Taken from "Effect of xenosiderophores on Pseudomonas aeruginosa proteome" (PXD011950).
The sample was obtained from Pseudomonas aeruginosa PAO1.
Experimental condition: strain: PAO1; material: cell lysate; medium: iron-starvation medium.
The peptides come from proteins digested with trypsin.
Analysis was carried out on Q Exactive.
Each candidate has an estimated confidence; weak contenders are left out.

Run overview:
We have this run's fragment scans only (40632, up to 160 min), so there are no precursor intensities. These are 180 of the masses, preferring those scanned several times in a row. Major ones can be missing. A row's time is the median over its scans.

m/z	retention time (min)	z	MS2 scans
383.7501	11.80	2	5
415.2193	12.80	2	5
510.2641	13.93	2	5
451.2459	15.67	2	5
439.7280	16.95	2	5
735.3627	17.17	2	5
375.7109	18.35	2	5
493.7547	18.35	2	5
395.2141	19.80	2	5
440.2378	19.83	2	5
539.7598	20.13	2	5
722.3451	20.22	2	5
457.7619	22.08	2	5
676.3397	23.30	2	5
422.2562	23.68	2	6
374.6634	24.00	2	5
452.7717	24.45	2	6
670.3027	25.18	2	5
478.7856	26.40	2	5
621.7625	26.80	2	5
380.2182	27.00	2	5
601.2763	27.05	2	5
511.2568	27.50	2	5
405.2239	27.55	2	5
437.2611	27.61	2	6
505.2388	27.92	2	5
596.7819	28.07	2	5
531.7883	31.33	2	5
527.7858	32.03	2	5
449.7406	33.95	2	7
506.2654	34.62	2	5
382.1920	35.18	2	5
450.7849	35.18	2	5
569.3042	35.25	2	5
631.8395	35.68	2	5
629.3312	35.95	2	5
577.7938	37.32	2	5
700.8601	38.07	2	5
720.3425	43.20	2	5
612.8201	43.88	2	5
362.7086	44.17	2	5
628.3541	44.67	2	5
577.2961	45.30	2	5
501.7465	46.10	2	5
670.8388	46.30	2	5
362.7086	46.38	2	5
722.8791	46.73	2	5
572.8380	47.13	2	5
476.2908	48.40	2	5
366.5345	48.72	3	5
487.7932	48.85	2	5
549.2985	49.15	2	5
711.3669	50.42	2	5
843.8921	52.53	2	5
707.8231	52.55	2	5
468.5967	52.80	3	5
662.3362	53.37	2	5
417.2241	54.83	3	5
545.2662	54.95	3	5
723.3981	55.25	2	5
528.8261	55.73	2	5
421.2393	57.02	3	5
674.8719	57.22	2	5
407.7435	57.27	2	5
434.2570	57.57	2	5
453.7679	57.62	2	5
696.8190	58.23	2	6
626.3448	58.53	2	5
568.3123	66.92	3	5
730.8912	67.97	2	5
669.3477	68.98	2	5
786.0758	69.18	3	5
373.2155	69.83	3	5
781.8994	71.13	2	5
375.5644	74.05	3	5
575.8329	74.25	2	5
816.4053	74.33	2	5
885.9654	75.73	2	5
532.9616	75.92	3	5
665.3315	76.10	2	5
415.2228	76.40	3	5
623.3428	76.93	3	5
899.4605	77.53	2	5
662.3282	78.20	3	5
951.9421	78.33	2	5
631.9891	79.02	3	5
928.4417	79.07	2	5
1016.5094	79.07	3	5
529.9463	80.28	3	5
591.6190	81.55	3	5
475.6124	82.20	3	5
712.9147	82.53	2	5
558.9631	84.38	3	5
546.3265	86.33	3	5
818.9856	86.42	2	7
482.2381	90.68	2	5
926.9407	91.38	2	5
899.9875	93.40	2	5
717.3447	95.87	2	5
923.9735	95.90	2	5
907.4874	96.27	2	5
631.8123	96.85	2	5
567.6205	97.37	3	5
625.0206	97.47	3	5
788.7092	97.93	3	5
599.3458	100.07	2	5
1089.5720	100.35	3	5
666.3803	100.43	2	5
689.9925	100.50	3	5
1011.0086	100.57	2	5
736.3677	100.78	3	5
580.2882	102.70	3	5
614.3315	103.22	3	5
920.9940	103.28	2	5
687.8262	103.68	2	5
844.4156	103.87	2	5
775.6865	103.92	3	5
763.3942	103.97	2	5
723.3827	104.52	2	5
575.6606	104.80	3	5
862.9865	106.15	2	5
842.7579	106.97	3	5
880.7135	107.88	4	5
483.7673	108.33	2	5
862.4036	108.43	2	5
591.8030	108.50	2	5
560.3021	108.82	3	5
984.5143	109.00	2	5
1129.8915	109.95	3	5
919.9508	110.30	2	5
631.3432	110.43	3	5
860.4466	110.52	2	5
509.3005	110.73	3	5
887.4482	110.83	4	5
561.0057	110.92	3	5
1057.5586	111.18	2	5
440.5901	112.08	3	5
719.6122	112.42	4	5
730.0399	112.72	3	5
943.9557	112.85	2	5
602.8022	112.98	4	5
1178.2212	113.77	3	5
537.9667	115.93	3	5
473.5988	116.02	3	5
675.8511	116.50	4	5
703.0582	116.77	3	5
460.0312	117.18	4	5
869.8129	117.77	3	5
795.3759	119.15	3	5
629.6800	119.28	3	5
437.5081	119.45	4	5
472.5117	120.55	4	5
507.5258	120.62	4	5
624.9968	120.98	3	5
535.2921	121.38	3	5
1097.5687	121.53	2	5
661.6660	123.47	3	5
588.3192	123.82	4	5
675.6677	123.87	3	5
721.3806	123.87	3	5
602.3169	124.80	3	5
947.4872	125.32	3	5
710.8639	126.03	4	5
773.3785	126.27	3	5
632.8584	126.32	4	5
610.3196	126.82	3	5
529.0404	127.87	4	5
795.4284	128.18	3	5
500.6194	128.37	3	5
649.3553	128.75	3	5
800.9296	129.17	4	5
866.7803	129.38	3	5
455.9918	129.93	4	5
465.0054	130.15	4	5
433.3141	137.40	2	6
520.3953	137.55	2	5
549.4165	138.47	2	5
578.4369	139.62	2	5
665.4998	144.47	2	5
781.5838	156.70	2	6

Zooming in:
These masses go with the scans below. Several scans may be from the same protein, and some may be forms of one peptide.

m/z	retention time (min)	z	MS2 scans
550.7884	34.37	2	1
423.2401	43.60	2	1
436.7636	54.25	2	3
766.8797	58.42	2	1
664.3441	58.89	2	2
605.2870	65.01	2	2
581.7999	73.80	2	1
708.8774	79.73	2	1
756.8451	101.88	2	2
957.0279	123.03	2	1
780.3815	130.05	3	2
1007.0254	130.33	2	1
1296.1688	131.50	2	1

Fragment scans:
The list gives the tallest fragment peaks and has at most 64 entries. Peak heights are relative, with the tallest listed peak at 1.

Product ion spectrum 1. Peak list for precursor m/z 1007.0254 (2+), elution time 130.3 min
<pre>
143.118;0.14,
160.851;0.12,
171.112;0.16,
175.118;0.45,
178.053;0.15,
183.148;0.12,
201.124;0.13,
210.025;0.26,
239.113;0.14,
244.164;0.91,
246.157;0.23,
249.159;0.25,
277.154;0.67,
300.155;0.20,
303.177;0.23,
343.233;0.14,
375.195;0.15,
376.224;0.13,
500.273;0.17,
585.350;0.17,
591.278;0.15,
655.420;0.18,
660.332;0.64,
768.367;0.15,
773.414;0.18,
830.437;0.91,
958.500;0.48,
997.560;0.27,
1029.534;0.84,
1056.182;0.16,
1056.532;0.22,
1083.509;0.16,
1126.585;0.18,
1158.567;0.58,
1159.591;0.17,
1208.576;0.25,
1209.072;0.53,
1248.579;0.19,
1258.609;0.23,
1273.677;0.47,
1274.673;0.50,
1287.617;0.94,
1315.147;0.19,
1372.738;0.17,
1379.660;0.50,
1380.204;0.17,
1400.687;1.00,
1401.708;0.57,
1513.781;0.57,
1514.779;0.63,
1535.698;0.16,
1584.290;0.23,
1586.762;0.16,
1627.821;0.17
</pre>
Sequence: GLESLLLEEAQGLGLDEAR
Chance of being right: 99%
Protein: Ribosomal RNA large subunit methyltransferase K/L (rlmL, Q9HZG0)
Peaks accounted for: 143.118 = a2; 171.112 = b2; 175.118 = y1; 201.124 = SL internal; 246.157 = y2; 300.155 = b3; 375.195 = y3; 500.273 = b5; 660.332 = y6; 773.414 = y7; 830.437 = y8; 958.500 = y9; 1029.534 = y10; 1158.567 = y11; 1287.617 = y12; 1400.687 = y13; 1513.781 = y14; 1514.779 = y14+i

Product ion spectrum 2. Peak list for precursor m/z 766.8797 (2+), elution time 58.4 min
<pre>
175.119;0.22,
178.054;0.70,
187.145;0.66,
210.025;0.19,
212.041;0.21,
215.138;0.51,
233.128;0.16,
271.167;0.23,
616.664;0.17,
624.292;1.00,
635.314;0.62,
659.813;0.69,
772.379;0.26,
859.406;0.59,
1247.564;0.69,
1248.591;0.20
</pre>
Sequence: TIAPYQSHPAYER
Chance of being right: 99%
Protein: Alpha-1,6-rhamnosyltransferase MigA (migA, Q9I5M1)
Peaks accounted for: 175.119 = y1; 187.145 = a2; 215.138 = b2; 624.292 = y10^2; 635.314 = y5; 659.813 = y11^2; 772.379 = y6; 859.406 = y7; 1247.564 = y10

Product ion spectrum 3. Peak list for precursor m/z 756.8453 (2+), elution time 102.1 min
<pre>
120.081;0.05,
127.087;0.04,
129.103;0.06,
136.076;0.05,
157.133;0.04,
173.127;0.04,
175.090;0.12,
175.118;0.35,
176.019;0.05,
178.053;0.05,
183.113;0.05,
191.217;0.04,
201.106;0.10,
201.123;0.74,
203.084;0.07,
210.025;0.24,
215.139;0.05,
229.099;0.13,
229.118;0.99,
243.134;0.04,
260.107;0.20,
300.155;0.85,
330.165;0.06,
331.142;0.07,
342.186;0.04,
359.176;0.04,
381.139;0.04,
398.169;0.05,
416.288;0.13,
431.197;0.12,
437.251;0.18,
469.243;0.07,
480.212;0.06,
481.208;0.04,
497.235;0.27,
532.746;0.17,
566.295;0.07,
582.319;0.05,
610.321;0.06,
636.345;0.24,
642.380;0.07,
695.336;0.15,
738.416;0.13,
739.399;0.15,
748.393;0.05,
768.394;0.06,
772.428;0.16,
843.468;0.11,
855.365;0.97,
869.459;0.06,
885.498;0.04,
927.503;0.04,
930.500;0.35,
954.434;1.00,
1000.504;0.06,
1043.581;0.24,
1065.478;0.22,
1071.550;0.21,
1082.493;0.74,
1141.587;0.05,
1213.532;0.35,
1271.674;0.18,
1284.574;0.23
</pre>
Sequence: DLAMQVC[Carbamidomethyl]EEYVR
Chance of being right: 99%
Protein: 2-dehydro-3-deoxyphosphooctonate aldolase (kdsA, Q9ZFK4)
Peaks accounted for: 136.076 = imm(Y); 175.090 = AM-CO internal; 175.118 = y1; 201.123 = a2; 203.084 = AM internal; 229.118 = b2; 260.107 = MQ internal; 300.155 = b3; 331.142 = AMQ internal; 359.176 = MQV internal; 431.197 = b4; 437.251 = y3; 532.746 = y8-H2O^2; 566.295 = y4; 695.336 = y5; 855.365 = y6; 954.434 = y7; 1082.493 = y8; 1213.532 = y9; 1284.574 = y10
Probable co-eluting peptide: IEPMLSAGQVEALR (2+, m/z 757.41): 243.134 = b2; 772.428 = y7; 843.468 = y8; 930.500 = y9; 1043.581 = y10; 1271.674 = y12

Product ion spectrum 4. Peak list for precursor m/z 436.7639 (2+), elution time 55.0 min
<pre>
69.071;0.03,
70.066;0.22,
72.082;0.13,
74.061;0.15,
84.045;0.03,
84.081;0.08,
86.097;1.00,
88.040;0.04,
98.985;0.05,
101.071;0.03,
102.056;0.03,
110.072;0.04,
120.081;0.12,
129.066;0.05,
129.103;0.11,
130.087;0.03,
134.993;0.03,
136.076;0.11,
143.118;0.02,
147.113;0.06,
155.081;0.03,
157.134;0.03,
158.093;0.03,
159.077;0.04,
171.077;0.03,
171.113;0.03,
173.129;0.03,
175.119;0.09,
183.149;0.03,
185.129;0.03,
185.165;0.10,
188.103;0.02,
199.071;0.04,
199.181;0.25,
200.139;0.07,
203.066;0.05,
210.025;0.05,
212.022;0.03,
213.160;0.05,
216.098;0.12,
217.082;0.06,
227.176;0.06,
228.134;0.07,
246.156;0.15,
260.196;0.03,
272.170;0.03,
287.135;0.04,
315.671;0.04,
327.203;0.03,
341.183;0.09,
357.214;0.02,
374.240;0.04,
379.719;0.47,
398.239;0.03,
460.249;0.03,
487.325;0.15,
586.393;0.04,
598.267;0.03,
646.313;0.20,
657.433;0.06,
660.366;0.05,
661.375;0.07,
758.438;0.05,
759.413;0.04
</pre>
Sequence: TNAVINIK
Chance of being right: 99%
Protein: 2-dehydro-3-deoxyphosphooctonate aldolase (kdsA, Q9ZFK4)
Peaks accounted for: 72.082 = imm(V); 74.061 = a1; 84.081 = imm(K-NH3); 86.097 = imm(L/I); 129.103 = y1-H2O; 130.087 = y1-NH3; 147.113 = y1; 188.103 = a2; 199.071 = b2-NH3; 216.098 = b2; 260.196 = y2; 287.135 = b3; 327.203 = VIN internal; 357.214 = y3-NH3; 374.240 = y3; 398.239 = NAVI internal; 487.325 = y4; 586.393 = y5; 657.433 = y6

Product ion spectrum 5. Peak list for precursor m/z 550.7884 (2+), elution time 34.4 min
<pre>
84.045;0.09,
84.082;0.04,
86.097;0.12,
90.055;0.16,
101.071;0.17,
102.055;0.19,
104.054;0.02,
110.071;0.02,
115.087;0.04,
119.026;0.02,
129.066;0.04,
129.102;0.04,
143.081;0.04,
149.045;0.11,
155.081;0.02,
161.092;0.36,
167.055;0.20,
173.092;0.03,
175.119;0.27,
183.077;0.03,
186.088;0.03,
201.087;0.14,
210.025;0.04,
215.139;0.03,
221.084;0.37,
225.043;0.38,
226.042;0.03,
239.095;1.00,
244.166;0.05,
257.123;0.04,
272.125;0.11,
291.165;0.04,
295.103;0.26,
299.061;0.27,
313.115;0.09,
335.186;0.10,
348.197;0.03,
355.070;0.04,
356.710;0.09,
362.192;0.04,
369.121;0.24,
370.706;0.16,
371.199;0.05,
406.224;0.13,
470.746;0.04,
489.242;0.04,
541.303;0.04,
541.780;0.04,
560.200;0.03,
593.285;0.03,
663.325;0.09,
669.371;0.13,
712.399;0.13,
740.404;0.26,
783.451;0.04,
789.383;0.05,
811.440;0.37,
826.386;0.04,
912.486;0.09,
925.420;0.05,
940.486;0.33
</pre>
Sequence: VVRDAQAAEAA
Chance of being right: 99%
Protein: Probable aminotransferase (PA1654, Q9I371)
Peaks accounted for: 84.045 = imm(E-H2O); 90.055 = y1; 101.071 = imm(Q); 102.055 = imm(E); 143.081 = y2-H2O; 161.092 = y2; 272.125 = y3-H2O; 335.186 = b6^2; 362.192 = b7-NH3^2; 370.706 = b7^2; 406.224 = b8^2; 470.746 = b9^2; 541.780 = prec-H2O^2; 669.371 = b6; 740.404 = b7; 783.451 = a8; 811.440 = b8; 912.486 = a9; 940.486 = b9

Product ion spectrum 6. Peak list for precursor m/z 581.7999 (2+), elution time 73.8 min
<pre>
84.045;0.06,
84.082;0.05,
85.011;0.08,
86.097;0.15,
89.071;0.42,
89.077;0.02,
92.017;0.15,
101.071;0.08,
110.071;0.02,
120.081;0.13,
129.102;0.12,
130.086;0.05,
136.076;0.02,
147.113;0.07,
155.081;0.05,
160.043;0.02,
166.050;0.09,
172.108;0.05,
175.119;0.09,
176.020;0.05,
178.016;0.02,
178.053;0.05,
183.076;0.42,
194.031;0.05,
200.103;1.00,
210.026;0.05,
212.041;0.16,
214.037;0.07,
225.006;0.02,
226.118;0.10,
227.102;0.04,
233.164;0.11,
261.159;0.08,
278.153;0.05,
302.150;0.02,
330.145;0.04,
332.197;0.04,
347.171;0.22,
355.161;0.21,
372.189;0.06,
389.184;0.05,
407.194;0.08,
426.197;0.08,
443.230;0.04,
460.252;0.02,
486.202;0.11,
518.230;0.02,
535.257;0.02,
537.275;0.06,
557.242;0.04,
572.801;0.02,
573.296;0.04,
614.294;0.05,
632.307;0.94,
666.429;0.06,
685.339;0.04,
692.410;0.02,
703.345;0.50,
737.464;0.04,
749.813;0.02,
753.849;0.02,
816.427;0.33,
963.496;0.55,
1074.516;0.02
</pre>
Sequence: AQFLAPQEMK
Chance of being right: 99%
Protein: 2-dehydro-3-deoxyphosphooctonate aldolase (kdsA, Q9ZFK4)
Peaks accounted for: 84.045 = imm(E-H2O); 84.082 = imm(K-NH3); 86.097 = imm(L/I); 101.071 = imm(Q); 120.081 = imm(F); 129.102 = y1-H2O; 130.086 = y1-NH3; 147.113 = y1; 172.108 = a2; 183.076 = b2-NH3; 200.103 = b2; 226.118 = PQ internal; 233.164 = FL-CO internal; 261.159 = FL internal; 278.153 = y2; 330.145 = b3-NH3; 332.197 = FLA internal; 347.171 = b3; 355.161 = PQE internal; 389.184 = y3-H2O; 407.194 = y3; 426.197 = APQE internal; 443.230 = b4-NH3; 460.252 = b4; 486.202 = PQEM internal; 518.230 = y4-NH3; 535.257 = y4; 537.275 = y9-H2O^2; 614.294 = y5-H2O; 632.307 = y5; 685.339 = y6-H2O; 703.345 = y6; 816.427 = y7; 963.496 = y8

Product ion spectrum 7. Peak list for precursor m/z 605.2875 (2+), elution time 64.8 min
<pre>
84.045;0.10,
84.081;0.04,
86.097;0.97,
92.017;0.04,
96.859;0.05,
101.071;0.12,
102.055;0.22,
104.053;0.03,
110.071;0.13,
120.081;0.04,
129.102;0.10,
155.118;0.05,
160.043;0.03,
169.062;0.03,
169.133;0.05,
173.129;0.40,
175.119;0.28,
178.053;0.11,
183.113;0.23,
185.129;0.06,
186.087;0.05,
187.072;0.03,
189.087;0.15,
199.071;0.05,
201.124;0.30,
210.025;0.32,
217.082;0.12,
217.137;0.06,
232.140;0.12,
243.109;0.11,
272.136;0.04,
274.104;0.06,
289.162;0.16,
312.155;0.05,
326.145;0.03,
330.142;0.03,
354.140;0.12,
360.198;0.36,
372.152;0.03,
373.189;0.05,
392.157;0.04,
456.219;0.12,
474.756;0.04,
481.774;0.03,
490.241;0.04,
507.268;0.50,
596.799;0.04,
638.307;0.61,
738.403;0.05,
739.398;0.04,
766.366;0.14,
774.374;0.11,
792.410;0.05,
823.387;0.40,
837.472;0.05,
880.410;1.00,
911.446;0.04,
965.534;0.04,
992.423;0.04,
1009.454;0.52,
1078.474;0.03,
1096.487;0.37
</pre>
Sequence: LSEGGQMFANR
Chance of being right: 99%
Protein: Ribosomal RNA large subunit methyltransferase K/L (rlmL, Q9HZG0)
Peaks accounted for: 84.045 = imm(E-H2O); 86.097 = imm(L/I); 101.071 = imm(Q); 102.055 = imm(E); 104.053 = imm(M); 120.081 = imm(F); 169.062 = EG-H2O internal; 173.129 = a2; 175.119 = y1; 183.113 = b2-H2O; 186.087 = GQ internal; 187.072 = EG internal; 189.087 = SE-CO internal; 199.071 = SE-H2O internal; 201.124 = b2; 217.082 = SE internal; 243.109 = GGQ internal; 272.136 = y2-NH3; 274.104 = SEG internal; 289.162 = y2; 312.155 = b3-H2O; 360.198 = y3; 372.152 = EGGQ internal; 490.241 = y4-NH3; 507.268 = y4; 638.307 = y5; 766.366 = y6; 823.387 = y7; 880.410 = y8; 992.423 = y9-NH3; 1009.454 = y9; 1078.474 = y10-H2O; 1096.487 = y10

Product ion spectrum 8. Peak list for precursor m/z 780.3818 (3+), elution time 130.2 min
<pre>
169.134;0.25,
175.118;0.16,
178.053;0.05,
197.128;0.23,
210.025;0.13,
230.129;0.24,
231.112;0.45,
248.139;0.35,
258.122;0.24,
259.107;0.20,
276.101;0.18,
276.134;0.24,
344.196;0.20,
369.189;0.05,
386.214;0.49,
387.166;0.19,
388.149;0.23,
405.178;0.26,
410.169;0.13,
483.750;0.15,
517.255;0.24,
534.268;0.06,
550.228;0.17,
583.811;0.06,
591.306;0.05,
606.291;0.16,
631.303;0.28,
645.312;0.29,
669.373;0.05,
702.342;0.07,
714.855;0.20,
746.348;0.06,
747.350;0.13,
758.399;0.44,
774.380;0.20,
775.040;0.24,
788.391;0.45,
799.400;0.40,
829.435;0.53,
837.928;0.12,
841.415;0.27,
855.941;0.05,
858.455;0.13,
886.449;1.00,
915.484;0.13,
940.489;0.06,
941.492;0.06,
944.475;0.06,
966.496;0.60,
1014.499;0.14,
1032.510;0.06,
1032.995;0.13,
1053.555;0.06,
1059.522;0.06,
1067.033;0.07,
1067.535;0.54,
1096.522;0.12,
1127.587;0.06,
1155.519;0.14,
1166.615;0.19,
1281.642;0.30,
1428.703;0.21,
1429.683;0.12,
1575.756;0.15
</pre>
Sequence: QFEYPVFFDVTHALQMPGGR
Chance of being right: 99%
Protein: 2-dehydro-3-deoxyphosphooctonate aldolase (kdsA, Q9ZFK4)
Peaks accounted for: 169.134 = PV-CO internal; 175.118 = y1; 197.128 = PV internal; 248.139 = a2; 258.122 = b2-H2O; 259.107 = b2-NH3; 276.134 = b2; 344.196 = PVF internal; 369.189 = y4-NH3; 386.214 = y4; 387.166 = b3-H2O; 388.149 = b3-NH3; 405.178 = b3; 410.169 = FFD internal; 483.750 = y9^2; 517.255 = y5; 534.268 = y10^2; 550.228 = b4-H2O; 583.811 = y11^2; 606.291 = PVFFD internal; 645.312 = y6; 714.855 = y13^2; 746.348 = b6-H2O; 747.350 = b12-NH3^2; 758.399 = y7; 774.380 = prec-H2O^3; 788.391 = y14^2; 829.435 = y8; 837.928 = y15^2; 886.449 = y16^2; 966.496 = y9; 1032.510 = y18^2; 1067.535 = y10; 1155.519 = b9-H2O; 1166.615 = y11; 1281.642 = y12; 1428.703 = y13; 1575.756 = y14

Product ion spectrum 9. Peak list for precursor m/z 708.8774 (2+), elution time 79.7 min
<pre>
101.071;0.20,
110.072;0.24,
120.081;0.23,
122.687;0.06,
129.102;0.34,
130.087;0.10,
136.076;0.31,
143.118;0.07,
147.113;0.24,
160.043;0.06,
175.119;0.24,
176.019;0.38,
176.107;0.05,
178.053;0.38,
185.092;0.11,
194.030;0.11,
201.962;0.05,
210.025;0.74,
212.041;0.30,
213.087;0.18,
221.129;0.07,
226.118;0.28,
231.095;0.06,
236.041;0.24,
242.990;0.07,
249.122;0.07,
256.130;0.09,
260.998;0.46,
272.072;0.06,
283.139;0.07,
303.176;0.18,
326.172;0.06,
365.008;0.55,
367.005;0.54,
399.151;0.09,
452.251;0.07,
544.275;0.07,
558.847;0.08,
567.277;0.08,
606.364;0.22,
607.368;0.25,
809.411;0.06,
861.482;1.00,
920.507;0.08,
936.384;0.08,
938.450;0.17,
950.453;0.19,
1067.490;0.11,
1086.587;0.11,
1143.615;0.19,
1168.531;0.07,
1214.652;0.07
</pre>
Sequence: TTAGPQPVDVIYR
Chance of being right: 90%
Protein: Circularly permuted ATP-grasp type 2 domain-containing protein (PA1730, Q9I307)
Peaks accounted for: 101.071 = imm(Q); 136.076 = imm(Y); 175.119 = y1; 185.092 = b2-H2O; 226.118 = AGP internal; 256.130 = b3-H2O; 283.139 = GPQ internal; 861.482 = y7; 1086.587 = y9; 1143.615 = y10; 1214.652 = y11

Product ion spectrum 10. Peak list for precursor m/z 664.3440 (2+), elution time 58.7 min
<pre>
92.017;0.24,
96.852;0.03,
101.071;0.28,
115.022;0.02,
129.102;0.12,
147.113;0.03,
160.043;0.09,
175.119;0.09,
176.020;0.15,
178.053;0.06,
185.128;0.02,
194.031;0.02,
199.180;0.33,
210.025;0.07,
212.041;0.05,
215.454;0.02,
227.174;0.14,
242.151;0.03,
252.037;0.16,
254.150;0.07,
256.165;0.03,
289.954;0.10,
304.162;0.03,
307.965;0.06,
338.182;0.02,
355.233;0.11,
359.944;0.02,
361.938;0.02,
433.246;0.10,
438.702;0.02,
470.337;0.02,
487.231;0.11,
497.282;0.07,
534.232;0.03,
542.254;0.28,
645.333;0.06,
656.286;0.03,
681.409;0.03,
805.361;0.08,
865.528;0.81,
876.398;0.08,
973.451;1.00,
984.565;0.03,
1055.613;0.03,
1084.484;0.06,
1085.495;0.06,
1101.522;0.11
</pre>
Sequence: LIQPAC[Carbamidomethyl]NNIER
Chance of being right: 99%
Protein: Ribosomal RNA large subunit methyltransferase K/L (rlmL, Q9HZG0)
Peaks accounted for: 101.071 = imm(Q); 175.119 = y1; 199.180 = a2; 227.174 = b2; 242.151 = IQ internal; 304.162 = y2; 355.233 = b3; 438.702 = y7^2; 487.231 = y8^2; 542.254 = y9-H2O^2; 645.333 = y5; 805.361 = y6; 876.398 = y7; 973.451 = y8; 1084.484 = y9-NH3; 1085.495 = y9-NH3+i; 1101.522 = y9

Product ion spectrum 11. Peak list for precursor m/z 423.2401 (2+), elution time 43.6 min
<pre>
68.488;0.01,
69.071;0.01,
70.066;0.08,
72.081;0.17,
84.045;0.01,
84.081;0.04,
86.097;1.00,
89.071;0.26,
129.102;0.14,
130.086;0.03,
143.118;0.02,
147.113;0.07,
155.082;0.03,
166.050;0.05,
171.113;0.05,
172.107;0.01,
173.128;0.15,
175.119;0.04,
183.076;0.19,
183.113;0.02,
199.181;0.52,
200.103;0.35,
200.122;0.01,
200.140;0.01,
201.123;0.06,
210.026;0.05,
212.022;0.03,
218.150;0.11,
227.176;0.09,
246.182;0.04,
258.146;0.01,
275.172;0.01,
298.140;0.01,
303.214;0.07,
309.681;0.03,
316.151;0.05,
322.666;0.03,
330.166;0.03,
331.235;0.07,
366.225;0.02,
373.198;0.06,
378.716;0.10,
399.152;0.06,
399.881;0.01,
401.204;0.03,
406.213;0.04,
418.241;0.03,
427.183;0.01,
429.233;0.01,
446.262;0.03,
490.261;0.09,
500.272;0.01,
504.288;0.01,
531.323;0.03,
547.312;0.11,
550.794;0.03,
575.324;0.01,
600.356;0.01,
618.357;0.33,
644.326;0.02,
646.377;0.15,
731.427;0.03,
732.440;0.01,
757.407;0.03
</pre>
Sequence: AQVTDLAK
Chance of being right: 99%
Protein: 2-dehydro-3-deoxyphosphooctonate aldolase (kdsA, Q9ZFK4)
Peaks accounted for: 72.081 = imm(V); 84.045 = imm(Q-NH3); 84.081 = imm(K-NH3); 86.097 = imm(L/I); 129.102 = y1-H2O; 130.086 = y1-NH3; 147.113 = y1; 172.107 = a2; 183.076 = b2-NH3; 200.103 = b2; 200.140 = y2-H2O; 201.123 = y2-NH3; 218.150 = y2; 298.140 = VTD-H2O internal; 316.151 = VTD internal; 330.166 = TDL internal; 331.235 = y3; 378.716 = y7-H2O^2; 401.204 = TDLA internal; 429.233 = y4-NH3; 446.262 = y4; 547.312 = y5; 646.377 = y6; 757.407 = y7-NH3

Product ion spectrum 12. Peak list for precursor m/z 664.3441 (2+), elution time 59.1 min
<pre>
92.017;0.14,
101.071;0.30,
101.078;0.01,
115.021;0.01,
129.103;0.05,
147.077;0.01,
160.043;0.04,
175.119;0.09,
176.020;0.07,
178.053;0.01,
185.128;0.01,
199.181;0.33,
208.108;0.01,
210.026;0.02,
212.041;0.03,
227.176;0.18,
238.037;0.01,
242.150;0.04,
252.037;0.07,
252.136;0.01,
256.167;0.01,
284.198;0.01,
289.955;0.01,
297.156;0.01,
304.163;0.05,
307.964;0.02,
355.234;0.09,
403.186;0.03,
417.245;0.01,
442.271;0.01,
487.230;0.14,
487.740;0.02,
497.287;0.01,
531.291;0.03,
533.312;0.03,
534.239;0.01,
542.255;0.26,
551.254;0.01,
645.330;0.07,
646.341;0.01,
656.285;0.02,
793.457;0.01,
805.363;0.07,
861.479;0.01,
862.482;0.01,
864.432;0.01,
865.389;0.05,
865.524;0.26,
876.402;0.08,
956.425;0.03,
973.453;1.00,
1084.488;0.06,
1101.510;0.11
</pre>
Same precursor as scan 10 and at about the same time. Recurring here: that scan's y1, y2, y5, y6, y7, y8, y8^2 and y9.
Sequence: LIQPAC[Carbamidomethyl]NNIER
Chance of being right: 99%
Protein: Ribosomal RNA large subunit methyltransferase K/L (rlmL, Q9HZG0)
Peaks accounted for: 101.071 = imm(Q); 175.119 = y1; 199.181 = a2; 227.176 = b2; 242.150 = IQ internal; 297.156 = QPA internal; 304.163 = y2; 355.234 = b3; 403.186 = y6^2; 417.245 = y3; 487.230 = y8^2; 531.291 = y4; 542.255 = y9-H2O^2; 551.254 = y9^2; 645.330 = y5; 805.363 = y6; 876.402 = y7; 956.425 = y8-NH3; 973.453 = y8; 1084.488 = y9-NH3; 1101.510 = y9

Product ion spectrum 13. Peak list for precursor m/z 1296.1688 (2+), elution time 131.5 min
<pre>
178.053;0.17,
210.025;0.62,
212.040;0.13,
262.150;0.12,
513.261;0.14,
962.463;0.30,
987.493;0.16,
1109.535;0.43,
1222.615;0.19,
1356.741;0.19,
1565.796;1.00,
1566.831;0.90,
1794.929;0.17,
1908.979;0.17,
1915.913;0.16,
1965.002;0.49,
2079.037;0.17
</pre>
Sequence: VGDIQIGNDLPFVLFGGMNVLESR isolated at M+1
Chance of being right: 80%
Competing matches: VGDIQIGN[Deamidated]DLPFVLFGGMNVLESR, probability 10%
The 1 Da shift has two readings: isotope or deamidation.
Protein: 2-dehydro-3-deoxyphosphooctonate aldolase (kdsA, Q9ZFK4)
Peaks accounted for, assuming the first: 262.150 = y2; 513.261 = b5; 962.463 = y9; 1109.535 = y10; 1222.615 = y11; 1565.796 = y14; 1965.002 = y18

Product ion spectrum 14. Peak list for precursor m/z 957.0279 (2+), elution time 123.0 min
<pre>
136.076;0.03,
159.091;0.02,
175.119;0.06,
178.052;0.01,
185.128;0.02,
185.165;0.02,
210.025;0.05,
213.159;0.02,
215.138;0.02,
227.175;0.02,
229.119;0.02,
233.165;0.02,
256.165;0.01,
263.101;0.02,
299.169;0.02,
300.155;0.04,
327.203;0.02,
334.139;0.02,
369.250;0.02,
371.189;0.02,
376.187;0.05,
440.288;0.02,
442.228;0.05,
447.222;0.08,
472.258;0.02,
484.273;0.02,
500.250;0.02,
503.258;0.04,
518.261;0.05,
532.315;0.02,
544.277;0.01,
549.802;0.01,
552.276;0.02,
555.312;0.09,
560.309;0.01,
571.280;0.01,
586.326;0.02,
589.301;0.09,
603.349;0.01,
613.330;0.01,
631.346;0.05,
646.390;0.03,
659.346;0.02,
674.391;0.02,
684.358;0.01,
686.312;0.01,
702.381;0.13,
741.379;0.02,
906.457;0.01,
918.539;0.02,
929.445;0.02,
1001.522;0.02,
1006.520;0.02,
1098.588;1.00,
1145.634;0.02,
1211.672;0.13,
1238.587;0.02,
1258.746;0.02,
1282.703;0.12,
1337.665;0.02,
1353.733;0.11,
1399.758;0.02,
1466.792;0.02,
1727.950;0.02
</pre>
Sequence: LFDALAAIPQTLGVAQER
Chance of being right: 99%
Protein: Ribosomal RNA large subunit methyltransferase K/L (rlmL, Q9HZG0)
Peaks accounted for: 175.119 = y1; 185.128 = AL internal; 215.138 = TL internal; 233.165 = a2; 256.165 = ALA internal; 263.101 = FD internal; 299.169 = VAQ internal; 300.155 = DAL internal; 327.203 = ALAA internal; 334.139 = FDA internal; 369.250 = LAAI internal; 371.189 = DALA internal; 376.187 = b3; 447.222 = b4; 503.258 = y4; 532.315 = a5; 549.802 = y10^2; 560.309 = b5; 603.349 = a6; 613.330 = b6-H2O; 631.346 = b6; 659.346 = y6; 702.381 = b7; 1001.522 = y9; 1098.588 = y10; 1211.672 = y11; 1282.703 = y12; 1353.733 = y13

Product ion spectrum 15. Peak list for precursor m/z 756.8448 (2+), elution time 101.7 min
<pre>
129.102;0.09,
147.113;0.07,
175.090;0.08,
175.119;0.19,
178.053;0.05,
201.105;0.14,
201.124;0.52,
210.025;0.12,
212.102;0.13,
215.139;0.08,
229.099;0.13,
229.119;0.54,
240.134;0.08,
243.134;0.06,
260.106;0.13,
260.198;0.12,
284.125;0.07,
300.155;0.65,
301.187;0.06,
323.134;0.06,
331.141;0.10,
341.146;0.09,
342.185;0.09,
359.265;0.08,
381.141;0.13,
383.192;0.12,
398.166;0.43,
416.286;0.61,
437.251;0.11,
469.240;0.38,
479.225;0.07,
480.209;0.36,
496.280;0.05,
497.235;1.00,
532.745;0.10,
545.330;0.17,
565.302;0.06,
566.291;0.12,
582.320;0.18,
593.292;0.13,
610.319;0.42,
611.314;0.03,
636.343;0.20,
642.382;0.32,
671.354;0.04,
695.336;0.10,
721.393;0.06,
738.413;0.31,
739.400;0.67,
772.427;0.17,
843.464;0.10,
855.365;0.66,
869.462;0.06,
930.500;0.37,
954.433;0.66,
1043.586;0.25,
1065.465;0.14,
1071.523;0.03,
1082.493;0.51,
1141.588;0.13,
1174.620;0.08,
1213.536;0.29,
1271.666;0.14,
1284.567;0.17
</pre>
The same precursor as scan 3 and at about the same time. The peaks in common include scan 3's y3, y4, y5, y6, y7, y8, y9 and y10.
Sequence: DLAMQVC[Carbamidomethyl]EEYVR
Chance of being right: 99%
Protein: 2-dehydro-3-deoxyphosphooctonate aldolase (kdsA, Q9ZFK4)
Peaks accounted for: 175.119 = y1; 201.124 = a2; 229.119 = b2; 300.155 = b3; 331.141 = AMQ internal; 437.251 = y3; 532.745 = y8-H2O^2; 566.291 = y4; 695.336 = y5; 855.365 = y6; 954.433 = y7; 1065.465 = y8-NH3; 1082.493 = y8; 1213.536 = y9; 1284.567 = y10
Probable co-eluting peptide: IEPMLSAGQVEALR (2+, m/z 757.41): 243.134 = b2; 772.427 = y7; 843.464 = y8; 930.500 = y9; 1043.586 = y10; 1174.620 = y11

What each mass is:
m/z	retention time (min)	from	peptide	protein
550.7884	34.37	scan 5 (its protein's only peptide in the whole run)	VVRDAQAAEAA	Probable aminotransferase (Q9I371) (rests on one peptide)
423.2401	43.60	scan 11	AQVTDLAK	kdsA
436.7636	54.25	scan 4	TNAVINIK	kdsA
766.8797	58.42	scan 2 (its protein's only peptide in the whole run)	TIAPYQSHPAYER	migA (rests on one peptide)
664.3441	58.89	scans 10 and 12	LIQPAC[Carbamidomethyl]NNIER	rlmL
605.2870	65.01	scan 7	LSEGGQMFANR	rlmL
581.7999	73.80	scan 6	AQFLAPQEMK	kdsA
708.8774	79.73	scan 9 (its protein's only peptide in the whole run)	TTAGPQPVDVIYR	Circularly permuted ATP-grasp type 2 domain-containing protein (Q9I307) (rests on one peptide)
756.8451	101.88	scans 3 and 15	DLAMQVC[Carbamidomethyl]EEYVR	kdsA
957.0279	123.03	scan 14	LFDALAAIPQTLGVAQER	rlmL
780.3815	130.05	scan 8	QFEYPVFFDVTHALQMPGGR	kdsA
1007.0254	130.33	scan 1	GLESLLLEEAQGLGLDEAR	rlmL
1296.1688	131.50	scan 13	VGDIQIGNDLPFVLFGGMNVLESR isolated at M+1 (uncertain)	kdsA

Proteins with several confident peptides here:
- Scans 1, 7, 10, 12 and 14: 4 peptides of Ribosomal RNA large subunit methyltransferase K/L (rlmL, Q9HZG0). These scans cover residues 14-32, 274-284, 414-424 and 485-502 of its 725 residues.
- Scans 3, 4, 6, 8, 11, 13 and 15: 6 peptides of 2-dehydro-3-deoxyphosphooctonate aldolase (kdsA, Q9ZFK4). These scans cover residues 8-43, 131-138, 140-149, 189-208 and 217-224 of its 281 residues.